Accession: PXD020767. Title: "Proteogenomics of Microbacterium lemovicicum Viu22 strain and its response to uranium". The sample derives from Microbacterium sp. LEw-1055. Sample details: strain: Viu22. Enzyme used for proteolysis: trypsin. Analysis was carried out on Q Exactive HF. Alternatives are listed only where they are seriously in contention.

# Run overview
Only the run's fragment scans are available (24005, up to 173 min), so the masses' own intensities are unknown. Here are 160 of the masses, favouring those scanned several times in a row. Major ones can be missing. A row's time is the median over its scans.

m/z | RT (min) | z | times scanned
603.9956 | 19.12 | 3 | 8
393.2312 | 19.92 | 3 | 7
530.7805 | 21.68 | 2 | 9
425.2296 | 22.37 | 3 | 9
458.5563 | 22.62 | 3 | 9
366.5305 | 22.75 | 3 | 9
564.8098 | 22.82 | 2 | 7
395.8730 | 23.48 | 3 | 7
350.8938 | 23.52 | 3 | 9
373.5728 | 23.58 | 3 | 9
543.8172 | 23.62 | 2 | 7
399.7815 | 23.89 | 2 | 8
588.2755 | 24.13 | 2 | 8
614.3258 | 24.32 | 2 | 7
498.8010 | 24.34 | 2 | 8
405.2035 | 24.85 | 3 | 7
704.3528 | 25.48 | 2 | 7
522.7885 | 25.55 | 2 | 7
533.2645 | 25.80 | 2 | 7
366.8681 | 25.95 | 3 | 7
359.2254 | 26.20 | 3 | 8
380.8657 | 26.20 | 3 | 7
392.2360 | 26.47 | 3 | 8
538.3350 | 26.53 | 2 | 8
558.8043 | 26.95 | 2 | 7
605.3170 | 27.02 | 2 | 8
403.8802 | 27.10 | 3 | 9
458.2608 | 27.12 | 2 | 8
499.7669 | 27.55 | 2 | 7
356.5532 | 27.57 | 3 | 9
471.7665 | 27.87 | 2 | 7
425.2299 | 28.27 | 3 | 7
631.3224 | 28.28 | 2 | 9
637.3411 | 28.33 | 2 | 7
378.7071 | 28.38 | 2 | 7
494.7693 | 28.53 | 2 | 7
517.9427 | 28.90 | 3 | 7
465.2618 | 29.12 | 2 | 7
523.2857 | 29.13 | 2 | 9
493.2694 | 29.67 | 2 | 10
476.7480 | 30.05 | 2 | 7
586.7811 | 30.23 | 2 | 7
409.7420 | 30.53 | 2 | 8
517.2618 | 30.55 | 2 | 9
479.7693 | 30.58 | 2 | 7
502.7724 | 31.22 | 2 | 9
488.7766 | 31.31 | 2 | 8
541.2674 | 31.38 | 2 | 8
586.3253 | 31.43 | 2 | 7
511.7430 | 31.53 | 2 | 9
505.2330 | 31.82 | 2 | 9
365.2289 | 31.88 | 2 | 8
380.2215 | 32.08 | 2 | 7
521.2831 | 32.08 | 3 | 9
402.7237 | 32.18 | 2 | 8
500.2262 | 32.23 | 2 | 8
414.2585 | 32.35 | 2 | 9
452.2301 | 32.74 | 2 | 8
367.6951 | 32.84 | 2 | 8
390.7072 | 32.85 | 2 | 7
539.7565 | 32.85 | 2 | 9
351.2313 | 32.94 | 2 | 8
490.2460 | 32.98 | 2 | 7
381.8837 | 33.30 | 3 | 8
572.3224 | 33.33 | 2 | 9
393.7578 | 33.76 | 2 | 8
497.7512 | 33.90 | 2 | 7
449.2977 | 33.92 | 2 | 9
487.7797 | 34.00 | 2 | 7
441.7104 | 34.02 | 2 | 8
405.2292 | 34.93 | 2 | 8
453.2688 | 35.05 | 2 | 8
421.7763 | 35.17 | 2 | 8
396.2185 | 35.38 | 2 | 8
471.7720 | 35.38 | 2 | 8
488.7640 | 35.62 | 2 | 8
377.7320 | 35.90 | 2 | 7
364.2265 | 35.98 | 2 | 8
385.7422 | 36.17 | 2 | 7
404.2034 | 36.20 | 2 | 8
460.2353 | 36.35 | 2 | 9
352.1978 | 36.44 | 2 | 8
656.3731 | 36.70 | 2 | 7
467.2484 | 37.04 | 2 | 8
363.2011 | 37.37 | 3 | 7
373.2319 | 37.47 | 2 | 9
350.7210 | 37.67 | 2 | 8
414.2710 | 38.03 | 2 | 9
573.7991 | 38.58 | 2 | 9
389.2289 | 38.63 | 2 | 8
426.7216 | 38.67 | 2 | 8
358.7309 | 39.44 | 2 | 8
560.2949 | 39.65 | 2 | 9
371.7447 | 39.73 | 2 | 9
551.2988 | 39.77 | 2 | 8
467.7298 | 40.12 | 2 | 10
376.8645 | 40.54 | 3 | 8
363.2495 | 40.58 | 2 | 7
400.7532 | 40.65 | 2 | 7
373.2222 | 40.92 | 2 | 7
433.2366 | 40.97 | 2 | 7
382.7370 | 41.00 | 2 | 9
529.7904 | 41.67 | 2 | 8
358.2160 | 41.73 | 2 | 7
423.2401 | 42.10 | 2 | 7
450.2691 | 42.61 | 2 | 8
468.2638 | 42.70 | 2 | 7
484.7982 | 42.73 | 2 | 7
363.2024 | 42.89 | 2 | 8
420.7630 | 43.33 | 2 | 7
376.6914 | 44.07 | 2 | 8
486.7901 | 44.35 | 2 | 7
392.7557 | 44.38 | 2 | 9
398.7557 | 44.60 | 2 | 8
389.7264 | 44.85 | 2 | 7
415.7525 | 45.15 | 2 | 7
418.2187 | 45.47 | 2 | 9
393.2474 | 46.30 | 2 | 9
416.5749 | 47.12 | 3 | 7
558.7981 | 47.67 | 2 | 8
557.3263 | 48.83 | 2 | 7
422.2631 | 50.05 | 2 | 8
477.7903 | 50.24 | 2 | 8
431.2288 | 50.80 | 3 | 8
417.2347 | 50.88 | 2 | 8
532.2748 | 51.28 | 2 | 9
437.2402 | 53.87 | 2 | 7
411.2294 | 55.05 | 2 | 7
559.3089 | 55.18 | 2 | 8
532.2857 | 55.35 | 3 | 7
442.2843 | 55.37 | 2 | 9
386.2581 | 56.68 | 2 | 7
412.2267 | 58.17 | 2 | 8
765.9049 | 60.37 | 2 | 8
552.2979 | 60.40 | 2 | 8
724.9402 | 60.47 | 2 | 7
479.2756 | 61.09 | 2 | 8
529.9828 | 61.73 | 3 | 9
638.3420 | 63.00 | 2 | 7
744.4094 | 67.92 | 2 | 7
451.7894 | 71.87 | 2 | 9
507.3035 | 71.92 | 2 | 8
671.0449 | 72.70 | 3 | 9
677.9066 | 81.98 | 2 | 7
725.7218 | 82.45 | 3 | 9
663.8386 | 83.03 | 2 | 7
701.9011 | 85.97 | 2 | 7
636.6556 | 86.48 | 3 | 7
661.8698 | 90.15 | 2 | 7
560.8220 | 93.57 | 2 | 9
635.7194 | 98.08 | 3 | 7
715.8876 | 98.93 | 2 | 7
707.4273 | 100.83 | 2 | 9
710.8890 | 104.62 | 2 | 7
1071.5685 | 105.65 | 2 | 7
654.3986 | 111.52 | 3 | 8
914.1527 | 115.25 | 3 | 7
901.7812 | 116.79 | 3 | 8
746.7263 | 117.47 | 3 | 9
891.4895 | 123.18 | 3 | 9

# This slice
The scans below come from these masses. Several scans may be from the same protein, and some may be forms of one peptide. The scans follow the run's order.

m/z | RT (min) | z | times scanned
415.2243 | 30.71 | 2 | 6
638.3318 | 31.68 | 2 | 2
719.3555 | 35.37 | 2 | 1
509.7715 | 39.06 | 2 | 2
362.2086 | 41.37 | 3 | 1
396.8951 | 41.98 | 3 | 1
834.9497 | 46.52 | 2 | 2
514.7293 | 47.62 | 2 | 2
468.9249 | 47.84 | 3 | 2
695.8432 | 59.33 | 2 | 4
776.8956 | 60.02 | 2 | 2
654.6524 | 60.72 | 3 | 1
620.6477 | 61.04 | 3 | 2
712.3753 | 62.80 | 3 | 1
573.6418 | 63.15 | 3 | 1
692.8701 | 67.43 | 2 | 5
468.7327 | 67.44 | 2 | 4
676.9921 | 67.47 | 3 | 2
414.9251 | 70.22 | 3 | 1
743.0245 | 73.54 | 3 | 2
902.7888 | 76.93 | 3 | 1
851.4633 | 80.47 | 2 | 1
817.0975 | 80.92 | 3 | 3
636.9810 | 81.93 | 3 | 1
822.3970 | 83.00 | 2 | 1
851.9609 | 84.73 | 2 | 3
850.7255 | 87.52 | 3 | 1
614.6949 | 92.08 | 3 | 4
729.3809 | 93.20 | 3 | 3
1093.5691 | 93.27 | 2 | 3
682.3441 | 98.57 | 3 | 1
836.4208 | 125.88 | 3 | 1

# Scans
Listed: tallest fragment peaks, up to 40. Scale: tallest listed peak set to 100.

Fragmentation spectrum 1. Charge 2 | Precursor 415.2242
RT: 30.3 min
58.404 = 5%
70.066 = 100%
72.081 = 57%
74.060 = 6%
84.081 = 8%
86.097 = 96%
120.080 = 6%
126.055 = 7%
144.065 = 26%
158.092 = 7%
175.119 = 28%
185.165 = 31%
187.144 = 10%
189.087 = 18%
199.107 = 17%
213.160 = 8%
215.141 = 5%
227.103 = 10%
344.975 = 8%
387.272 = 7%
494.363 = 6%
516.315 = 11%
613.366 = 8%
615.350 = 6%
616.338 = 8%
Fragment matches:
175.119	y1 +R
387.272	y3 +IV
516.315	y4 +E
613.366	y5 +P
158.092	y1-17
189.087	a2
185.165	int(IV-28)
199.107	int(TP)
213.160	int(IV)
227.103	int(PE)
70.066	immonium P
72.081	immonium V
74.060	immonium T
86.097	immonium L/I
Top hit: DTPEIVR [0.80]

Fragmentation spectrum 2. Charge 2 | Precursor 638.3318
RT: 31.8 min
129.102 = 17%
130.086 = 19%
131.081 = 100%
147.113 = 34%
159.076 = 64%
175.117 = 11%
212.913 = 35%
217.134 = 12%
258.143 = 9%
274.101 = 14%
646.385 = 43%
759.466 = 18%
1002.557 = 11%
Fragment matches:
147.113	y1 +K
646.385	y5
759.466	y6 +I
1002.557	y8 +DQ
159.076	b2 +SA
274.101	b3 +D
129.102	y1-18
130.086	y1-17
258.143	y2-18
131.081	a2
Top hit: SADDQITRLEK [0.99]

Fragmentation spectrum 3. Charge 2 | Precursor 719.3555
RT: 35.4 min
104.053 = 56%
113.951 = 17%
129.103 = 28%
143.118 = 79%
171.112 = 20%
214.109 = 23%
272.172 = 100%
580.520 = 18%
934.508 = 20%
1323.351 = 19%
Fragment matches:
272.172	y2 +PR
934.508	y7
171.112	b2 +AV
143.118	a2
104.053	immonium M
Top hit: AVMSDKEYIEPR [0.90]

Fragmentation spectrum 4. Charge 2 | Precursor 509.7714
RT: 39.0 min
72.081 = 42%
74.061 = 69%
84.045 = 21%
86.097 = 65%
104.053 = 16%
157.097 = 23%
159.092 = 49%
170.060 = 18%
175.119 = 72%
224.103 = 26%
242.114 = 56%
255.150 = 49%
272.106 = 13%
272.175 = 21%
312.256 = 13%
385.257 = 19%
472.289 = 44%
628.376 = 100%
Fragment matches:
175.119	y1 +R
385.257	y3 +PL
472.289	y4 +S
628.376	y6 +GV
242.114	b3-18
157.097	int(GV)
72.081	immonium V
74.061	immonium T
86.097	immonium L/I
104.053	immonium M
Top hit: ASTMGVSPLR [0.90]

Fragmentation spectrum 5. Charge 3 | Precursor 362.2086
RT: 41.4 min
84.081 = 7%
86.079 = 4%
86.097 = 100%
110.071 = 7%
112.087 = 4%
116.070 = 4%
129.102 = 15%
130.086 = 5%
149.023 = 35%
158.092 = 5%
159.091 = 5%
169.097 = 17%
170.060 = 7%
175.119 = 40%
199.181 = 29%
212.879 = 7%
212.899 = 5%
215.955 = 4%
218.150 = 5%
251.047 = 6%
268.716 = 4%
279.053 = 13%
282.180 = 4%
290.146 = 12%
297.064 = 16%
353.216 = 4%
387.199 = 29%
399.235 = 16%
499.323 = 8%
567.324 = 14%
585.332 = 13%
Fragment matches:
175.119	y1 +R
290.146	y2 +D
387.199	y3 +P
399.235	b3 +RLE
585.332	b5 +VS
158.092	y1-17
567.324	b5-18
86.097	immonium L/I
112.087	immonium R-17
Top hit: RLEVSLPDR [0.99]

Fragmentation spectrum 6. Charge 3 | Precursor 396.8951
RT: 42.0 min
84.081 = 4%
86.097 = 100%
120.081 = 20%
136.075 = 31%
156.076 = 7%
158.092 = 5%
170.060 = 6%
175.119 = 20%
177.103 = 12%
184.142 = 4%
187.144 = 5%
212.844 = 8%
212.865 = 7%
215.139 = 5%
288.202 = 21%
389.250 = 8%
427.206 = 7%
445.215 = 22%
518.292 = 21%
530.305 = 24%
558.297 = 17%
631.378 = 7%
Fragment matches:
175.119	y1 +R
288.202	y2 +L
389.250	y3 +T
518.292	y4 +E
631.378	y5 +L
445.215	b4
558.297	b5 +I
158.092	y1-17
427.206	b4-18
530.305	a5
187.144	int(TL-28)
215.139	int(TL)
86.097	immonium L/I
Top hit: RNSSILETLR [0.99]

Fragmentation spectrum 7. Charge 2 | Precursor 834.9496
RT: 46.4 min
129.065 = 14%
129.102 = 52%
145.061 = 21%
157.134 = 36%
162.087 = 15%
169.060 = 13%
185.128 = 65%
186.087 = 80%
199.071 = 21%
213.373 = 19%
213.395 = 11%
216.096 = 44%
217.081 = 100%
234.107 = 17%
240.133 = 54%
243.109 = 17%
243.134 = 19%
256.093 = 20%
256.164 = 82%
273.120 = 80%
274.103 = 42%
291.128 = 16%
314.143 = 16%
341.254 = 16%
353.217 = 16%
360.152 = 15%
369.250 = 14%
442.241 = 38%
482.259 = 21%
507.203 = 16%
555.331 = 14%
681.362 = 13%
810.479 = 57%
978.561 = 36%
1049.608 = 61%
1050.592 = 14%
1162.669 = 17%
Fragment matches:
234.107	y2 +QS
291.128	y3 +G
507.203	y5 +ES
185.128	b2 +LA
256.164	b3 +A
369.250	b4 +L
810.479	b9
978.561	b11 +PA
1049.608	b12 +A
216.096	y2-18
217.081	y2-17
273.120	y3-18
274.103	y3-17
360.152	y4-18
157.134	a2
341.254	a4
145.061	int(SG)
186.087	int(GQ)
240.133	int(APA)
243.109	int(GGQ)
243.134	int(IE)
314.143	int(GGQA)
353.217	int(PAAI)
482.259	int(PAAIE)
Top hit: LAALKGGQAPAAIESGQS [0.99]

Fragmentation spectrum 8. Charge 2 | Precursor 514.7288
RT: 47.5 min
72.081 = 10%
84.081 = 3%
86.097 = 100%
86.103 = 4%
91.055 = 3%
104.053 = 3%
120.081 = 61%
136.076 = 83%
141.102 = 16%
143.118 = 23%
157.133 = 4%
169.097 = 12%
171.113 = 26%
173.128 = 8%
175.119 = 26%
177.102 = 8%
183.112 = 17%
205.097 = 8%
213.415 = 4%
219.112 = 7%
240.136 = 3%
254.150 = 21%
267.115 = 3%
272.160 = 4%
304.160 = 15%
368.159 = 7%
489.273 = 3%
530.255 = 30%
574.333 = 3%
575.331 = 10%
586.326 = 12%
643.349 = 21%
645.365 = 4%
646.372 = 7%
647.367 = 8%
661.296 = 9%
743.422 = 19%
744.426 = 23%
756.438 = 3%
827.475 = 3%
Fragment matches:
175.119	y1 +R
304.160	y2 +E
530.255	y4 +PE
661.296	y5 +M
205.097	b2 +FG
368.159	b3 +Y
177.102	a2
104.053	immonium M
120.081	immonium F
136.076	immonium Y
Top hit: FGYMPEER [0.99]
Likely interfering peptide: LSALGPGGLSR, charge 2, m/z 514.30; its peaks: b3 272.160, y5 489.273, y6 586.326, y7 643.349, y8 756.438, y9 827.475

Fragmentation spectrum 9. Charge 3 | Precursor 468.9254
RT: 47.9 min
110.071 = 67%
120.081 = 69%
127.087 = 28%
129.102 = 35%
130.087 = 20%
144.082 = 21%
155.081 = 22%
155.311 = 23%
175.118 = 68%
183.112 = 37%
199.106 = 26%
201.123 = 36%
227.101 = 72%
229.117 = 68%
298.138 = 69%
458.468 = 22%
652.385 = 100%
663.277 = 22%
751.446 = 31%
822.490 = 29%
Fragment matches:
175.118	y1 +R
652.385	y6
751.446	y7 +V
822.490	y8 +A
229.117	b2 +LD
201.123	a2
127.087	int(GP-28)
155.081	int(GP)
199.106	int(PE-28)
227.101	int(PE)
298.138	int(PEA)
110.071	immonium H
Top hit: LDAGPEAVGLHAVR [0.90]

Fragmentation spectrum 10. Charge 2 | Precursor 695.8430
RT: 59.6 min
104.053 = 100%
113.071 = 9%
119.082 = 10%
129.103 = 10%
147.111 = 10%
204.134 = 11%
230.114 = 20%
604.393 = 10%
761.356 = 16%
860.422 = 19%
Fragment matches:
147.111	y1 +K
204.134	y2 +G
761.356	y6
860.422	y7 +V
129.103	y1-18
230.114	int(TQ)
104.053	immonium M
Top hit: LGMTQVWNEQGK [0.90]

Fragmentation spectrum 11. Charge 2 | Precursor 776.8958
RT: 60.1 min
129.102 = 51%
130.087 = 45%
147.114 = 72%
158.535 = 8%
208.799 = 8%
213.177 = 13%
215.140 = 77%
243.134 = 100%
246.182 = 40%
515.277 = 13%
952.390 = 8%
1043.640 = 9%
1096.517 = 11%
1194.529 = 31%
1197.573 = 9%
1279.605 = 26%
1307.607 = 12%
Fragment matches:
147.114	y1 +K
246.182	y2 +V
1307.607	b15
129.102	y1-18
130.087	y1-17
1279.605	a15
Top hit: RSHGASPAAGATGDAVK [0.60]

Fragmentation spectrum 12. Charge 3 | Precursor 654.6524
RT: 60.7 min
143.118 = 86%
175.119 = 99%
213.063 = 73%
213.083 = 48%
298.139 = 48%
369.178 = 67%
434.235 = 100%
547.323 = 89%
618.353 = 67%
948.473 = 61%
Fragment matches:
175.119	y1 +R
434.235	y4 +AST
547.323	y5 +L
618.353	y6 +A
948.473	y9 +SDQ
369.178	b4-18
143.118	a2
Top hit: VADTVAEADAASDQALASTR [0.90]

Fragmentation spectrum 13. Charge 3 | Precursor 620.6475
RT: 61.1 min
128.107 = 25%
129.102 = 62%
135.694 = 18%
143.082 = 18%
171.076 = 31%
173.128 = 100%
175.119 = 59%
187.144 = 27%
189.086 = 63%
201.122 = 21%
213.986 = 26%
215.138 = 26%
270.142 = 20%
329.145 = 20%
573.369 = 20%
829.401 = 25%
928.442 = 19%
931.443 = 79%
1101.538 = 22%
Fragment matches:
175.119	y1 +R
931.443	y8
1101.538	y10 +GI
189.086	b2 +ST
329.145	y5-17^2
171.076	b2-18
270.142	b3-18
173.128	int(TV-28)
187.144	int(LT-28)
201.122	int(TV)
215.138	int(LT)
Top hit: STVTVGVDGIGSLTTHC[Carbamidomethyl]R [0.60]

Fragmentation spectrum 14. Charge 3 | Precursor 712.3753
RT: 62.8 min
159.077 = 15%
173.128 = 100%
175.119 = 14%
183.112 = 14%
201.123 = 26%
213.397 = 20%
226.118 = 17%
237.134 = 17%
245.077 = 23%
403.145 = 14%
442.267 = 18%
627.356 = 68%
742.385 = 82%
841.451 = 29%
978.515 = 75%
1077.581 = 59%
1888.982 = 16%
Fragment matches:
175.119	y1 +R
627.356	y6
742.385	y7 +D
841.451	y8 +V
978.515	y9 +H
1077.581	y10 +V
201.123	b2 +VT
183.112	b2-18
173.128	a2
159.077	int(TG)
237.134	int(VH)
245.077	int(DE)
403.145	int(GTDE)
442.267	int(DKVV)
Top hit: VTGTDELDKVVHVDQGPIGR [0.90]

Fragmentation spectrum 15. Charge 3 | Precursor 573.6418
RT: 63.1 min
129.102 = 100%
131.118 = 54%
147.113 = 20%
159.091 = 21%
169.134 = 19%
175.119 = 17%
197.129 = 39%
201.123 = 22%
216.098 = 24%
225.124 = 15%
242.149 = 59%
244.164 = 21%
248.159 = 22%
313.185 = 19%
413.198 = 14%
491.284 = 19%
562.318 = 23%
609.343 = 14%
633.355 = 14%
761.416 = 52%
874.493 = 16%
Fragment matches:
147.113	y1 +K
248.159	y2 +T
491.284	y5 +SGV
562.318	y6 +A
633.355	y7 +A
761.416	y9 +GA
874.493	y10 +I
242.149	b2 +LQ
313.185	b3 +A
129.102	y1-18
225.124	b2-17
609.343	b7-18
201.123	int(VT)
216.098	int(ASG)
Top hit: LQAAGVSAM[Oxidation]IGAAASGVTK [0.99]

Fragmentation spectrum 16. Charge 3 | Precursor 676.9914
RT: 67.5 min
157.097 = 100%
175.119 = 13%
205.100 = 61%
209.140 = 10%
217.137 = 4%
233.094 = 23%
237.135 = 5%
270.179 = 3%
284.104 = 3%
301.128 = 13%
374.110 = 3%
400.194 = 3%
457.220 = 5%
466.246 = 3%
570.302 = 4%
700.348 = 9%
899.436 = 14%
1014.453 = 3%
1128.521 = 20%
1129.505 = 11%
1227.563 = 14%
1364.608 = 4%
Fragment matches:
175.119	y1 +R
466.246	y3 +YQ
700.348	y5 +SF
899.436	y7 +AQ
1014.453	y8 +D
1128.521	y9 +N
1227.563	y10 +V
1364.608	y11 +H
233.094	b2 +TM
205.100	a2
157.097	int(GV)
209.140	int(HV-28)
237.135	int(HV)
270.179	int(LGV)
301.128	int(YH)
400.194	int(VYH)
457.220	int(GVYH)
Top hit: TMLGVYHVNDAQSFYQR [0.99]

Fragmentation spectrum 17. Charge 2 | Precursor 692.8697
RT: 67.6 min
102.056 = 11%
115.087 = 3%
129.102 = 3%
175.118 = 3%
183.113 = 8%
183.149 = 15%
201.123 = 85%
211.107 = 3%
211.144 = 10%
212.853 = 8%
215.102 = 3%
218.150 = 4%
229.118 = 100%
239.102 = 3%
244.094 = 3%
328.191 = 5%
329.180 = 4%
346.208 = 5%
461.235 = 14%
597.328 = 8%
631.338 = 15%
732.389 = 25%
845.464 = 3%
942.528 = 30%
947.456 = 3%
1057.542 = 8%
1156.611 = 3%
Fragment matches:
218.150	y2 +AK
346.208	y3 +Q
461.235	y4 +D
631.338	y6 +GI
732.389	y7 +T
845.464	y8 +L
942.528	y9 +P
1057.542	y10 +D
1156.611	y11 +V
229.118	b2 +VE
328.191	b3 +V
129.102	y1-18
329.180	y3-17
211.107	b2-18
201.123	a2
183.149	int(PL-28)
211.144	int(PL)
215.102	int(VD)
244.094	int(DQ)
597.328	int(PLTGID)
102.056	immonium E
Top hit: VEVDPLTGIDQAK [0.99]

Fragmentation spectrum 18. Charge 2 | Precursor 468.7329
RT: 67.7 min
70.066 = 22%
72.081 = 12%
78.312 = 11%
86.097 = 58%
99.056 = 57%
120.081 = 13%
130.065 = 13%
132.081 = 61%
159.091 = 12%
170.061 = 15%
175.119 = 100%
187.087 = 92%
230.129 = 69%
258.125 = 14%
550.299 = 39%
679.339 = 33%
Fragment matches:
175.119	y1 +R
550.299	y4 +FID
679.339	y5 +E
258.125	b2 +AW
230.129	a2
86.097	immonium L/I
120.081	immonium F
159.091	immonium W
Top hit: AWEFIDR [0.95]

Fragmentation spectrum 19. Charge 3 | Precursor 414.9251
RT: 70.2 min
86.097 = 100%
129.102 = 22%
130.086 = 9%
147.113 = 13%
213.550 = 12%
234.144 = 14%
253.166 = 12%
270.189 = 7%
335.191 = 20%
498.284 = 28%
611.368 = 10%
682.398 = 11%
Fragment matches:
147.113	y1 +K
234.144	y2 +S
335.191	y3 +T
270.189	b2 +LR
498.284	b4 +PM
611.368	b5 +L
682.398	b6 +A
129.102	y1-18
130.086	y1-17
253.166	b2-17
86.097	immonium L/I
Top hit: LRPMLALLTSK [0.99]

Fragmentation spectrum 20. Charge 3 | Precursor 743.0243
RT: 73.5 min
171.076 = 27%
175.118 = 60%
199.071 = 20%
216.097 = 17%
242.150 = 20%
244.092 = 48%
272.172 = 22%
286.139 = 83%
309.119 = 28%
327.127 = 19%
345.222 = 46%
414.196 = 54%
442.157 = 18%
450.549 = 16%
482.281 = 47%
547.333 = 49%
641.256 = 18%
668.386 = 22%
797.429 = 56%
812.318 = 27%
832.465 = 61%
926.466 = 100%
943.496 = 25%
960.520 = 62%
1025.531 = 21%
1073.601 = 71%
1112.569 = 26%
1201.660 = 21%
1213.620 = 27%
Fragment matches:
175.118	y1 +R
345.222	y3 +GI
482.281	y4 +H
668.386	y6 +SV
797.429	y7 +E
926.466	y8 +E
1025.531	y9 +V
1112.569	y10 +S
1213.620	y11 +T
216.097	b2 +QS
199.071	b2-17
327.127	b3-17
442.157	b4-17
641.256	b6-17
812.318	b8-18
244.092	int(QD)
286.139	int(GDL)
Top hit: QSQDQAGDLATSVEESVHGIR [0.99]

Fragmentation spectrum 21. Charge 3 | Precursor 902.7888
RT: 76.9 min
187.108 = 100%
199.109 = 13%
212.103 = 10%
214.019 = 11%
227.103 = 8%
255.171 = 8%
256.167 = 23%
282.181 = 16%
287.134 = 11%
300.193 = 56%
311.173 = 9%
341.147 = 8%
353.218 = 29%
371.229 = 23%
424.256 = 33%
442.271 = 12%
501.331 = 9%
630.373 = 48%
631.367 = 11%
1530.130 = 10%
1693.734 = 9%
Fragment matches:
501.331	y4
630.373	y5 +E
187.108	b2 +SV
300.193	b3 +L
371.229	b4 +A
442.271	b5 +A
282.181	b3-18
353.218	b4-18
424.256	b5-18
199.109	int(PT)
227.103	int(PE)
256.167	int(LAA)
287.134	int(TGQ)
341.147	int(PEGG)
Top hit: SVLAAATGQPTPEGGYAGGYIDELGRR [0.60]

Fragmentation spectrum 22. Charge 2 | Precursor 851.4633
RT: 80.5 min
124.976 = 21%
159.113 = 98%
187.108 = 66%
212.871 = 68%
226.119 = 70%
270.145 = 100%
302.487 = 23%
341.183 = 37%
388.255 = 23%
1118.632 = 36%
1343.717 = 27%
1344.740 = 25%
Fragment matches:
388.255	y4
1118.632	y12
1343.717	y14 +PQ
187.108	b2 +SV
270.145	b3-18
341.183	b4-18
159.113	a2
226.119	int(PQ)
Top hit: SVTAPQGFEAAGVVAGLK [0.60]

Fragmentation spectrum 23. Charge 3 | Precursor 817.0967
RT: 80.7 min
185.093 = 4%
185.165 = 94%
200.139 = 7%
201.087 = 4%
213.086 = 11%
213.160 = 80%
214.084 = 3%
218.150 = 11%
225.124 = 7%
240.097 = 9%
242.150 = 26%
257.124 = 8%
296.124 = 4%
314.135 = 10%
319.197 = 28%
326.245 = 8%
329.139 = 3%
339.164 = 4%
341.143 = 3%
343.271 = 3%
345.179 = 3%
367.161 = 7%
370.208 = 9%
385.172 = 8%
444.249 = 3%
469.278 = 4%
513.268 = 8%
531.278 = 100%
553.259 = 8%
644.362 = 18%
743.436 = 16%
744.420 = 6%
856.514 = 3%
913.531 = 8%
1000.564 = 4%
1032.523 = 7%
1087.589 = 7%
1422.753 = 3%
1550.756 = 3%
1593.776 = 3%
Fragment matches: none made
Top hit: no peptide assigned

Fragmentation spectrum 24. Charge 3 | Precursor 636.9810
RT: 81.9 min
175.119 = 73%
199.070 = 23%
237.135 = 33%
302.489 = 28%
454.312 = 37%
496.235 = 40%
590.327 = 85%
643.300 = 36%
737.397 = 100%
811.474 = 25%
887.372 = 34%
Fragment matches:
175.119	y1 +R
590.327	y5
737.397	y6 +F
237.135	b2 +HV
496.235	b5 +GMA
643.300	b6 +F
887.372	b8 +ED
Top hit: HVGMAFEDATLFSQTVR [0.90]

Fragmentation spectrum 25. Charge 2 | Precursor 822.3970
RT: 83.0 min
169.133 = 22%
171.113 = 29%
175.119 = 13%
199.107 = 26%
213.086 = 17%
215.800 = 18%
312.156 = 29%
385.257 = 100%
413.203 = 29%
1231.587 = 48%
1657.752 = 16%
Fragment matches:
175.119	y1 +R
385.257	y3 +PL
1231.587	y11
199.107	b2 +TP
413.203	b4 +VD
171.113	a2
213.086	int(DP)
312.156	int(PVD)
Top hit: TPVDPDISFGDDPLR [0.90]

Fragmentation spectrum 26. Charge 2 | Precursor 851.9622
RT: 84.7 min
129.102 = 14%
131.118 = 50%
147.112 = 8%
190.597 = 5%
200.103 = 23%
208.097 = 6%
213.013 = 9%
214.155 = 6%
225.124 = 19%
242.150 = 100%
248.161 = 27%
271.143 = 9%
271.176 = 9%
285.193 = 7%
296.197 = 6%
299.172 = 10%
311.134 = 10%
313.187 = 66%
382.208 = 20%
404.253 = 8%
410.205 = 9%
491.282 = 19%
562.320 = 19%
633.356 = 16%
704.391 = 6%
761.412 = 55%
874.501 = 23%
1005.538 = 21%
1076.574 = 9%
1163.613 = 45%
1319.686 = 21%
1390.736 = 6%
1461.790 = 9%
Relative to scan 15, the neutral mass is about 15.99 Da lighter. Recurring here: that scan's b3, y1, y2, y5, y6, y7, y9 and y10.
Fragment matches:
147.112	y1 +K
248.161	y2 +T
404.253	y4 +GV
491.282	y5 +S
562.320	y6 +A
633.356	y7 +A
704.391	y8 +A
761.412	y9 +G
874.501	y10 +I
1005.538	y11 +M
1076.574	y12 +A
1163.613	y13 +S
1319.686	y15 +GV
1390.736	y16 +A
1461.790	y17 +A
242.150	b2 +LQ
313.187	b3 +A
129.102	y1-18
225.124	b2-17
214.155	a2
285.193	a3
200.103	int(QA)
299.172	int(AAGV)
Top hit: LQAAGVSAMIGAAASGVTK [0.99]

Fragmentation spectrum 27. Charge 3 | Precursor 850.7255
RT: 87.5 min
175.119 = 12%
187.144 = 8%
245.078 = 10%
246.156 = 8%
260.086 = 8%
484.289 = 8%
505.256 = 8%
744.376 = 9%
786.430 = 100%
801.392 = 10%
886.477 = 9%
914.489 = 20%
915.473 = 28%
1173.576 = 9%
Fragment matches:
175.119	y1 +R
246.156	y2 +A
505.256	y4 +QM
786.430	y7 +PAL
915.473	y8 +E
484.289	b4
744.376	b6 +ME
801.392	b7 +G
245.078	int(DE)
260.086	int(SGD)
Top hit: VRLDMEGLSGDEDSMEPALQMAR [0.90]

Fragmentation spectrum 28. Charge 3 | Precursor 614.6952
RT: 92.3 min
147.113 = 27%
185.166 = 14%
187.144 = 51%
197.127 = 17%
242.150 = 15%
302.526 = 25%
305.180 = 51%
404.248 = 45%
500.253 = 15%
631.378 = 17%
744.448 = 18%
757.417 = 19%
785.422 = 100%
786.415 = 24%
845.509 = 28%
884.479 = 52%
Fragment matches:
147.113	y1 +K
305.180	y3 +SA
404.248	y4 +V
631.378	y6 +QV
744.448	y7 +L
845.509	y8 +T
500.253	b4
785.422	b7 +LTA
884.479	b8 +V
757.417	a7
242.150	int(LQ)
Top hit: LRDDLTAVITLQVVSAK [0.99]

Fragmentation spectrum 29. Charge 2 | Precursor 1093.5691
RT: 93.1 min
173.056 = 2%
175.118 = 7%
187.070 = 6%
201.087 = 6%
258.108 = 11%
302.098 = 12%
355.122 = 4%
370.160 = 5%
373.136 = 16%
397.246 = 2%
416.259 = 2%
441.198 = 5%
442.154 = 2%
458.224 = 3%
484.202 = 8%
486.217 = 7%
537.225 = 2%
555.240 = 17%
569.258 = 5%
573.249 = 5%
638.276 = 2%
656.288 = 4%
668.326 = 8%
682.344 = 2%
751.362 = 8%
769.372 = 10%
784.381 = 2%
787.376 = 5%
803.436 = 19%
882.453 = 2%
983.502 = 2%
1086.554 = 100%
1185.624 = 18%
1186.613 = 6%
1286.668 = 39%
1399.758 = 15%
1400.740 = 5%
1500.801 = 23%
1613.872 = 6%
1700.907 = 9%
Fragment matches:
175.118	y1 +R
416.259	y3 +IQ
803.436	y7
1086.554	y10 +PAD
1185.624	y11 +V
1286.668	y12 +T
1399.758	y13 +I
1500.801	y14 +T
1613.872	y15 +L
1700.907	y16 +S
173.056	b2 +DG
302.098	b3 +E
373.136	b4 +A
486.217	b5 +L
573.249	b6 +S
787.376	b8 +LT
355.122	b4-18
555.240	b6-18
668.326	b7-18
769.372	b8-18
882.453	b9-18
983.502	b10-18
458.224	a5
187.070	int(GE)
201.087	int(EA)
258.108	int(GEA)
Top hit: DGEALSLTITVPADTATNIQR [0.99]

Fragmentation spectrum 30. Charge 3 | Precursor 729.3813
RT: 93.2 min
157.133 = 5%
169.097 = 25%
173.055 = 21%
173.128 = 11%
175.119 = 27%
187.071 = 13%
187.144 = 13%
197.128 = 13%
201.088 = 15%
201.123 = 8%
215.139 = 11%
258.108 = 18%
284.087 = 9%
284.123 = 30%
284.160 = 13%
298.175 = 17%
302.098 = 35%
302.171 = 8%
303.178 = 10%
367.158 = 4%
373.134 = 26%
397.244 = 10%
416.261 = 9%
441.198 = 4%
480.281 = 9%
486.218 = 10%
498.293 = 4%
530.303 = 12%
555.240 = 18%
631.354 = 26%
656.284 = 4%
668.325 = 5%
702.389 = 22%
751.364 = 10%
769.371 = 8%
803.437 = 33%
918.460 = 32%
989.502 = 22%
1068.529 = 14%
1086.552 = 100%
The same neutral mass as scan 29, in a different charge state and at about the same time. Shared peaks include that scan's b2, b3, b4, b5, y1, y3, y7 and y10.
Fragment matches:
175.119	y1 +R
303.178	y2 +Q
416.261	y3 +I
530.303	y4 +N
631.354	y5 +T
702.389	y6 +A
803.437	y7 +T
918.460	y8 +D
989.502	y9 +A
1086.552	y10 +P
173.055	b2 +DG
302.098	b3 +E
373.134	b4 +A
486.218	b5 +L
284.087	b3-18
555.240	b6-18
668.325	b7-18
769.371	b8-18
169.097	int(PA)
173.128	int(LS-28)
187.071	int(GE)
187.144	int(LT-28)
197.128	int(VP)
201.088	int(EA)
201.123	int(LS)
215.139	int(LT)
258.108	int(GEA)
284.123	int(PAD)
284.160	int(SLT-18)
298.175	int(TVP)
302.171	int(SLT)
Top hit: DGEALSLTITVPADTATNIQR [0.99]

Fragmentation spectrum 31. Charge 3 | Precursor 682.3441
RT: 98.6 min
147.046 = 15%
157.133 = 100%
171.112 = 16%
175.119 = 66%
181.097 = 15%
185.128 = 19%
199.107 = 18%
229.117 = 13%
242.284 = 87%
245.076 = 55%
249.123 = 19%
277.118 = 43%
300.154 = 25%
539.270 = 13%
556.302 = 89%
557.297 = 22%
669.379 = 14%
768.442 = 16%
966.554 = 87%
Fragment matches:
175.119	y1 +R
556.302	y4 +PFH
669.379	y5 +L
768.442	y6 +V
966.554	y8 +PT
185.128	b2 +AL
300.154	b3 +D
539.270	y4-17
157.133	a2
171.112	int(PT-28)
181.097	int(PT-18)
199.107	int(PT)
229.117	int(LD)
245.076	int(DE)
249.123	int(EF-28)
277.118	int(EF)
Top hit: ALDEFEVSGMPTVLPFHR [0.80]; alternatively ALDEFEVAGM[Oxidation]PTVLPFHR [0.10]

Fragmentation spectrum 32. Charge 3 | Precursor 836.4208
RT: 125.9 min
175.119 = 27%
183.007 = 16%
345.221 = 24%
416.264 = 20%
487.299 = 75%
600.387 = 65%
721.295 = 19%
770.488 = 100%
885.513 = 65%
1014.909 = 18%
Fragment matches:
175.119	y1 +R
345.221	y3 +GI
416.264	y4 +A
487.299	y5 +A
600.387	y6 +I
770.488	y8 +GL
885.513	y9 +D
Top hit: TGYEVGNPASVFDGDLDGLIAAGIR [0.90]

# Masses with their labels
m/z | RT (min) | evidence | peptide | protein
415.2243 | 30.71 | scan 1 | DTPEIVR (uncertain) | -
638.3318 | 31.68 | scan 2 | SADDQITRLEK | -
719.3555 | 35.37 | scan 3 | AVMSDKEYIEPR | -
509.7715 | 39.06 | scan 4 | ASTMGVSPLR | -
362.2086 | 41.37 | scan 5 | RLEVSLPDR | Acetyl-/propionyl-CoA carboxylase subunit alpha (A0A4Y3QGT0)
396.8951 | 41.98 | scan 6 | RNSSILETLR | -
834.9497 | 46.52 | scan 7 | LAALKGGQAPAAIESGQS | -
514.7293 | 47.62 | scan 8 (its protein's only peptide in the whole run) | FGYMPEER | ABC transporter ATP-binding protein (A0A147F093) (rests on one peptide)
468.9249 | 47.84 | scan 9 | LDAGPEAVGLHAVR | -
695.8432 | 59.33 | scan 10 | LGMTQVWNEQGK | -
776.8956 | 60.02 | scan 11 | RSHGASPAAGATGDAVK (uncertain) | Acetyl-/propionyl-CoA carboxylase subunit alpha (A0A4Y3QGT0), if the peptide is right
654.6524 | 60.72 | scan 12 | VADTVAEADAASDQALASTR | -
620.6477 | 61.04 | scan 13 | STVTVGVDGIGSLTTHC[Carbamidomethyl]R (uncertain) | -
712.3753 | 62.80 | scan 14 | VTGTDELDKVVHVDQGPIGR | -
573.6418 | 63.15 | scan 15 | LQAAGVSAM[Oxidation]IGAAASGVTK | -
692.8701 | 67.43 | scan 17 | VEVDPLTGIDQAK | -
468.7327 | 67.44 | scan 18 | AWEFIDR | -
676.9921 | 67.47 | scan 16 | TMLGVYHVNDAQSFYQR | -
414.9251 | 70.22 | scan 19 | LRPMLALLTSK | -
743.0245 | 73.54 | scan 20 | QSQDQAGDLATSVEESVHGIR | ABC transporter (A0A2T7WXD9)
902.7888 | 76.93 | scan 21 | SVLAAATGQPTPEGGYAGGYIDELGRR (uncertain) | -
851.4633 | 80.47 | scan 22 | SVTAPQGFEAAGVVAGLK (uncertain) | -
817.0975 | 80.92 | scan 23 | unknown | -
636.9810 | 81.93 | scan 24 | HVGMAFEDATLFSQTVR | ABC transporter (A0A2T7WXD9)
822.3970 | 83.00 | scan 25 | TPVDPDISFGDDPLR | -
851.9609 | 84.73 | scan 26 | LQAAGVSAMIGAAASGVTK | -
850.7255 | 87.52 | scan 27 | VRLDMEGLSGDEDSMEPALQMAR | -
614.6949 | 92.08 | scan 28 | LRDDLTAVITLQVVSAK | -
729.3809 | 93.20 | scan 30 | DGEALSLTITVPADTATNIQR | -
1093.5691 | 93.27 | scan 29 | DGEALSLTITVPADTATNIQR | -
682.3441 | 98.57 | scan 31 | ALDEFEVSGMPTVLPFHR (uncertain) | -
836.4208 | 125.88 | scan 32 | TGYEVGNPASVFDGDLDGLIAAGIR | -

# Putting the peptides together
- Scans 20 and 24: 2 peptides of ABC transporter (DC432_00015, A0A2T7WXD9, Microbacterium testaceum). These scans cover residues 198-218 and 426-442 of its 621 residues.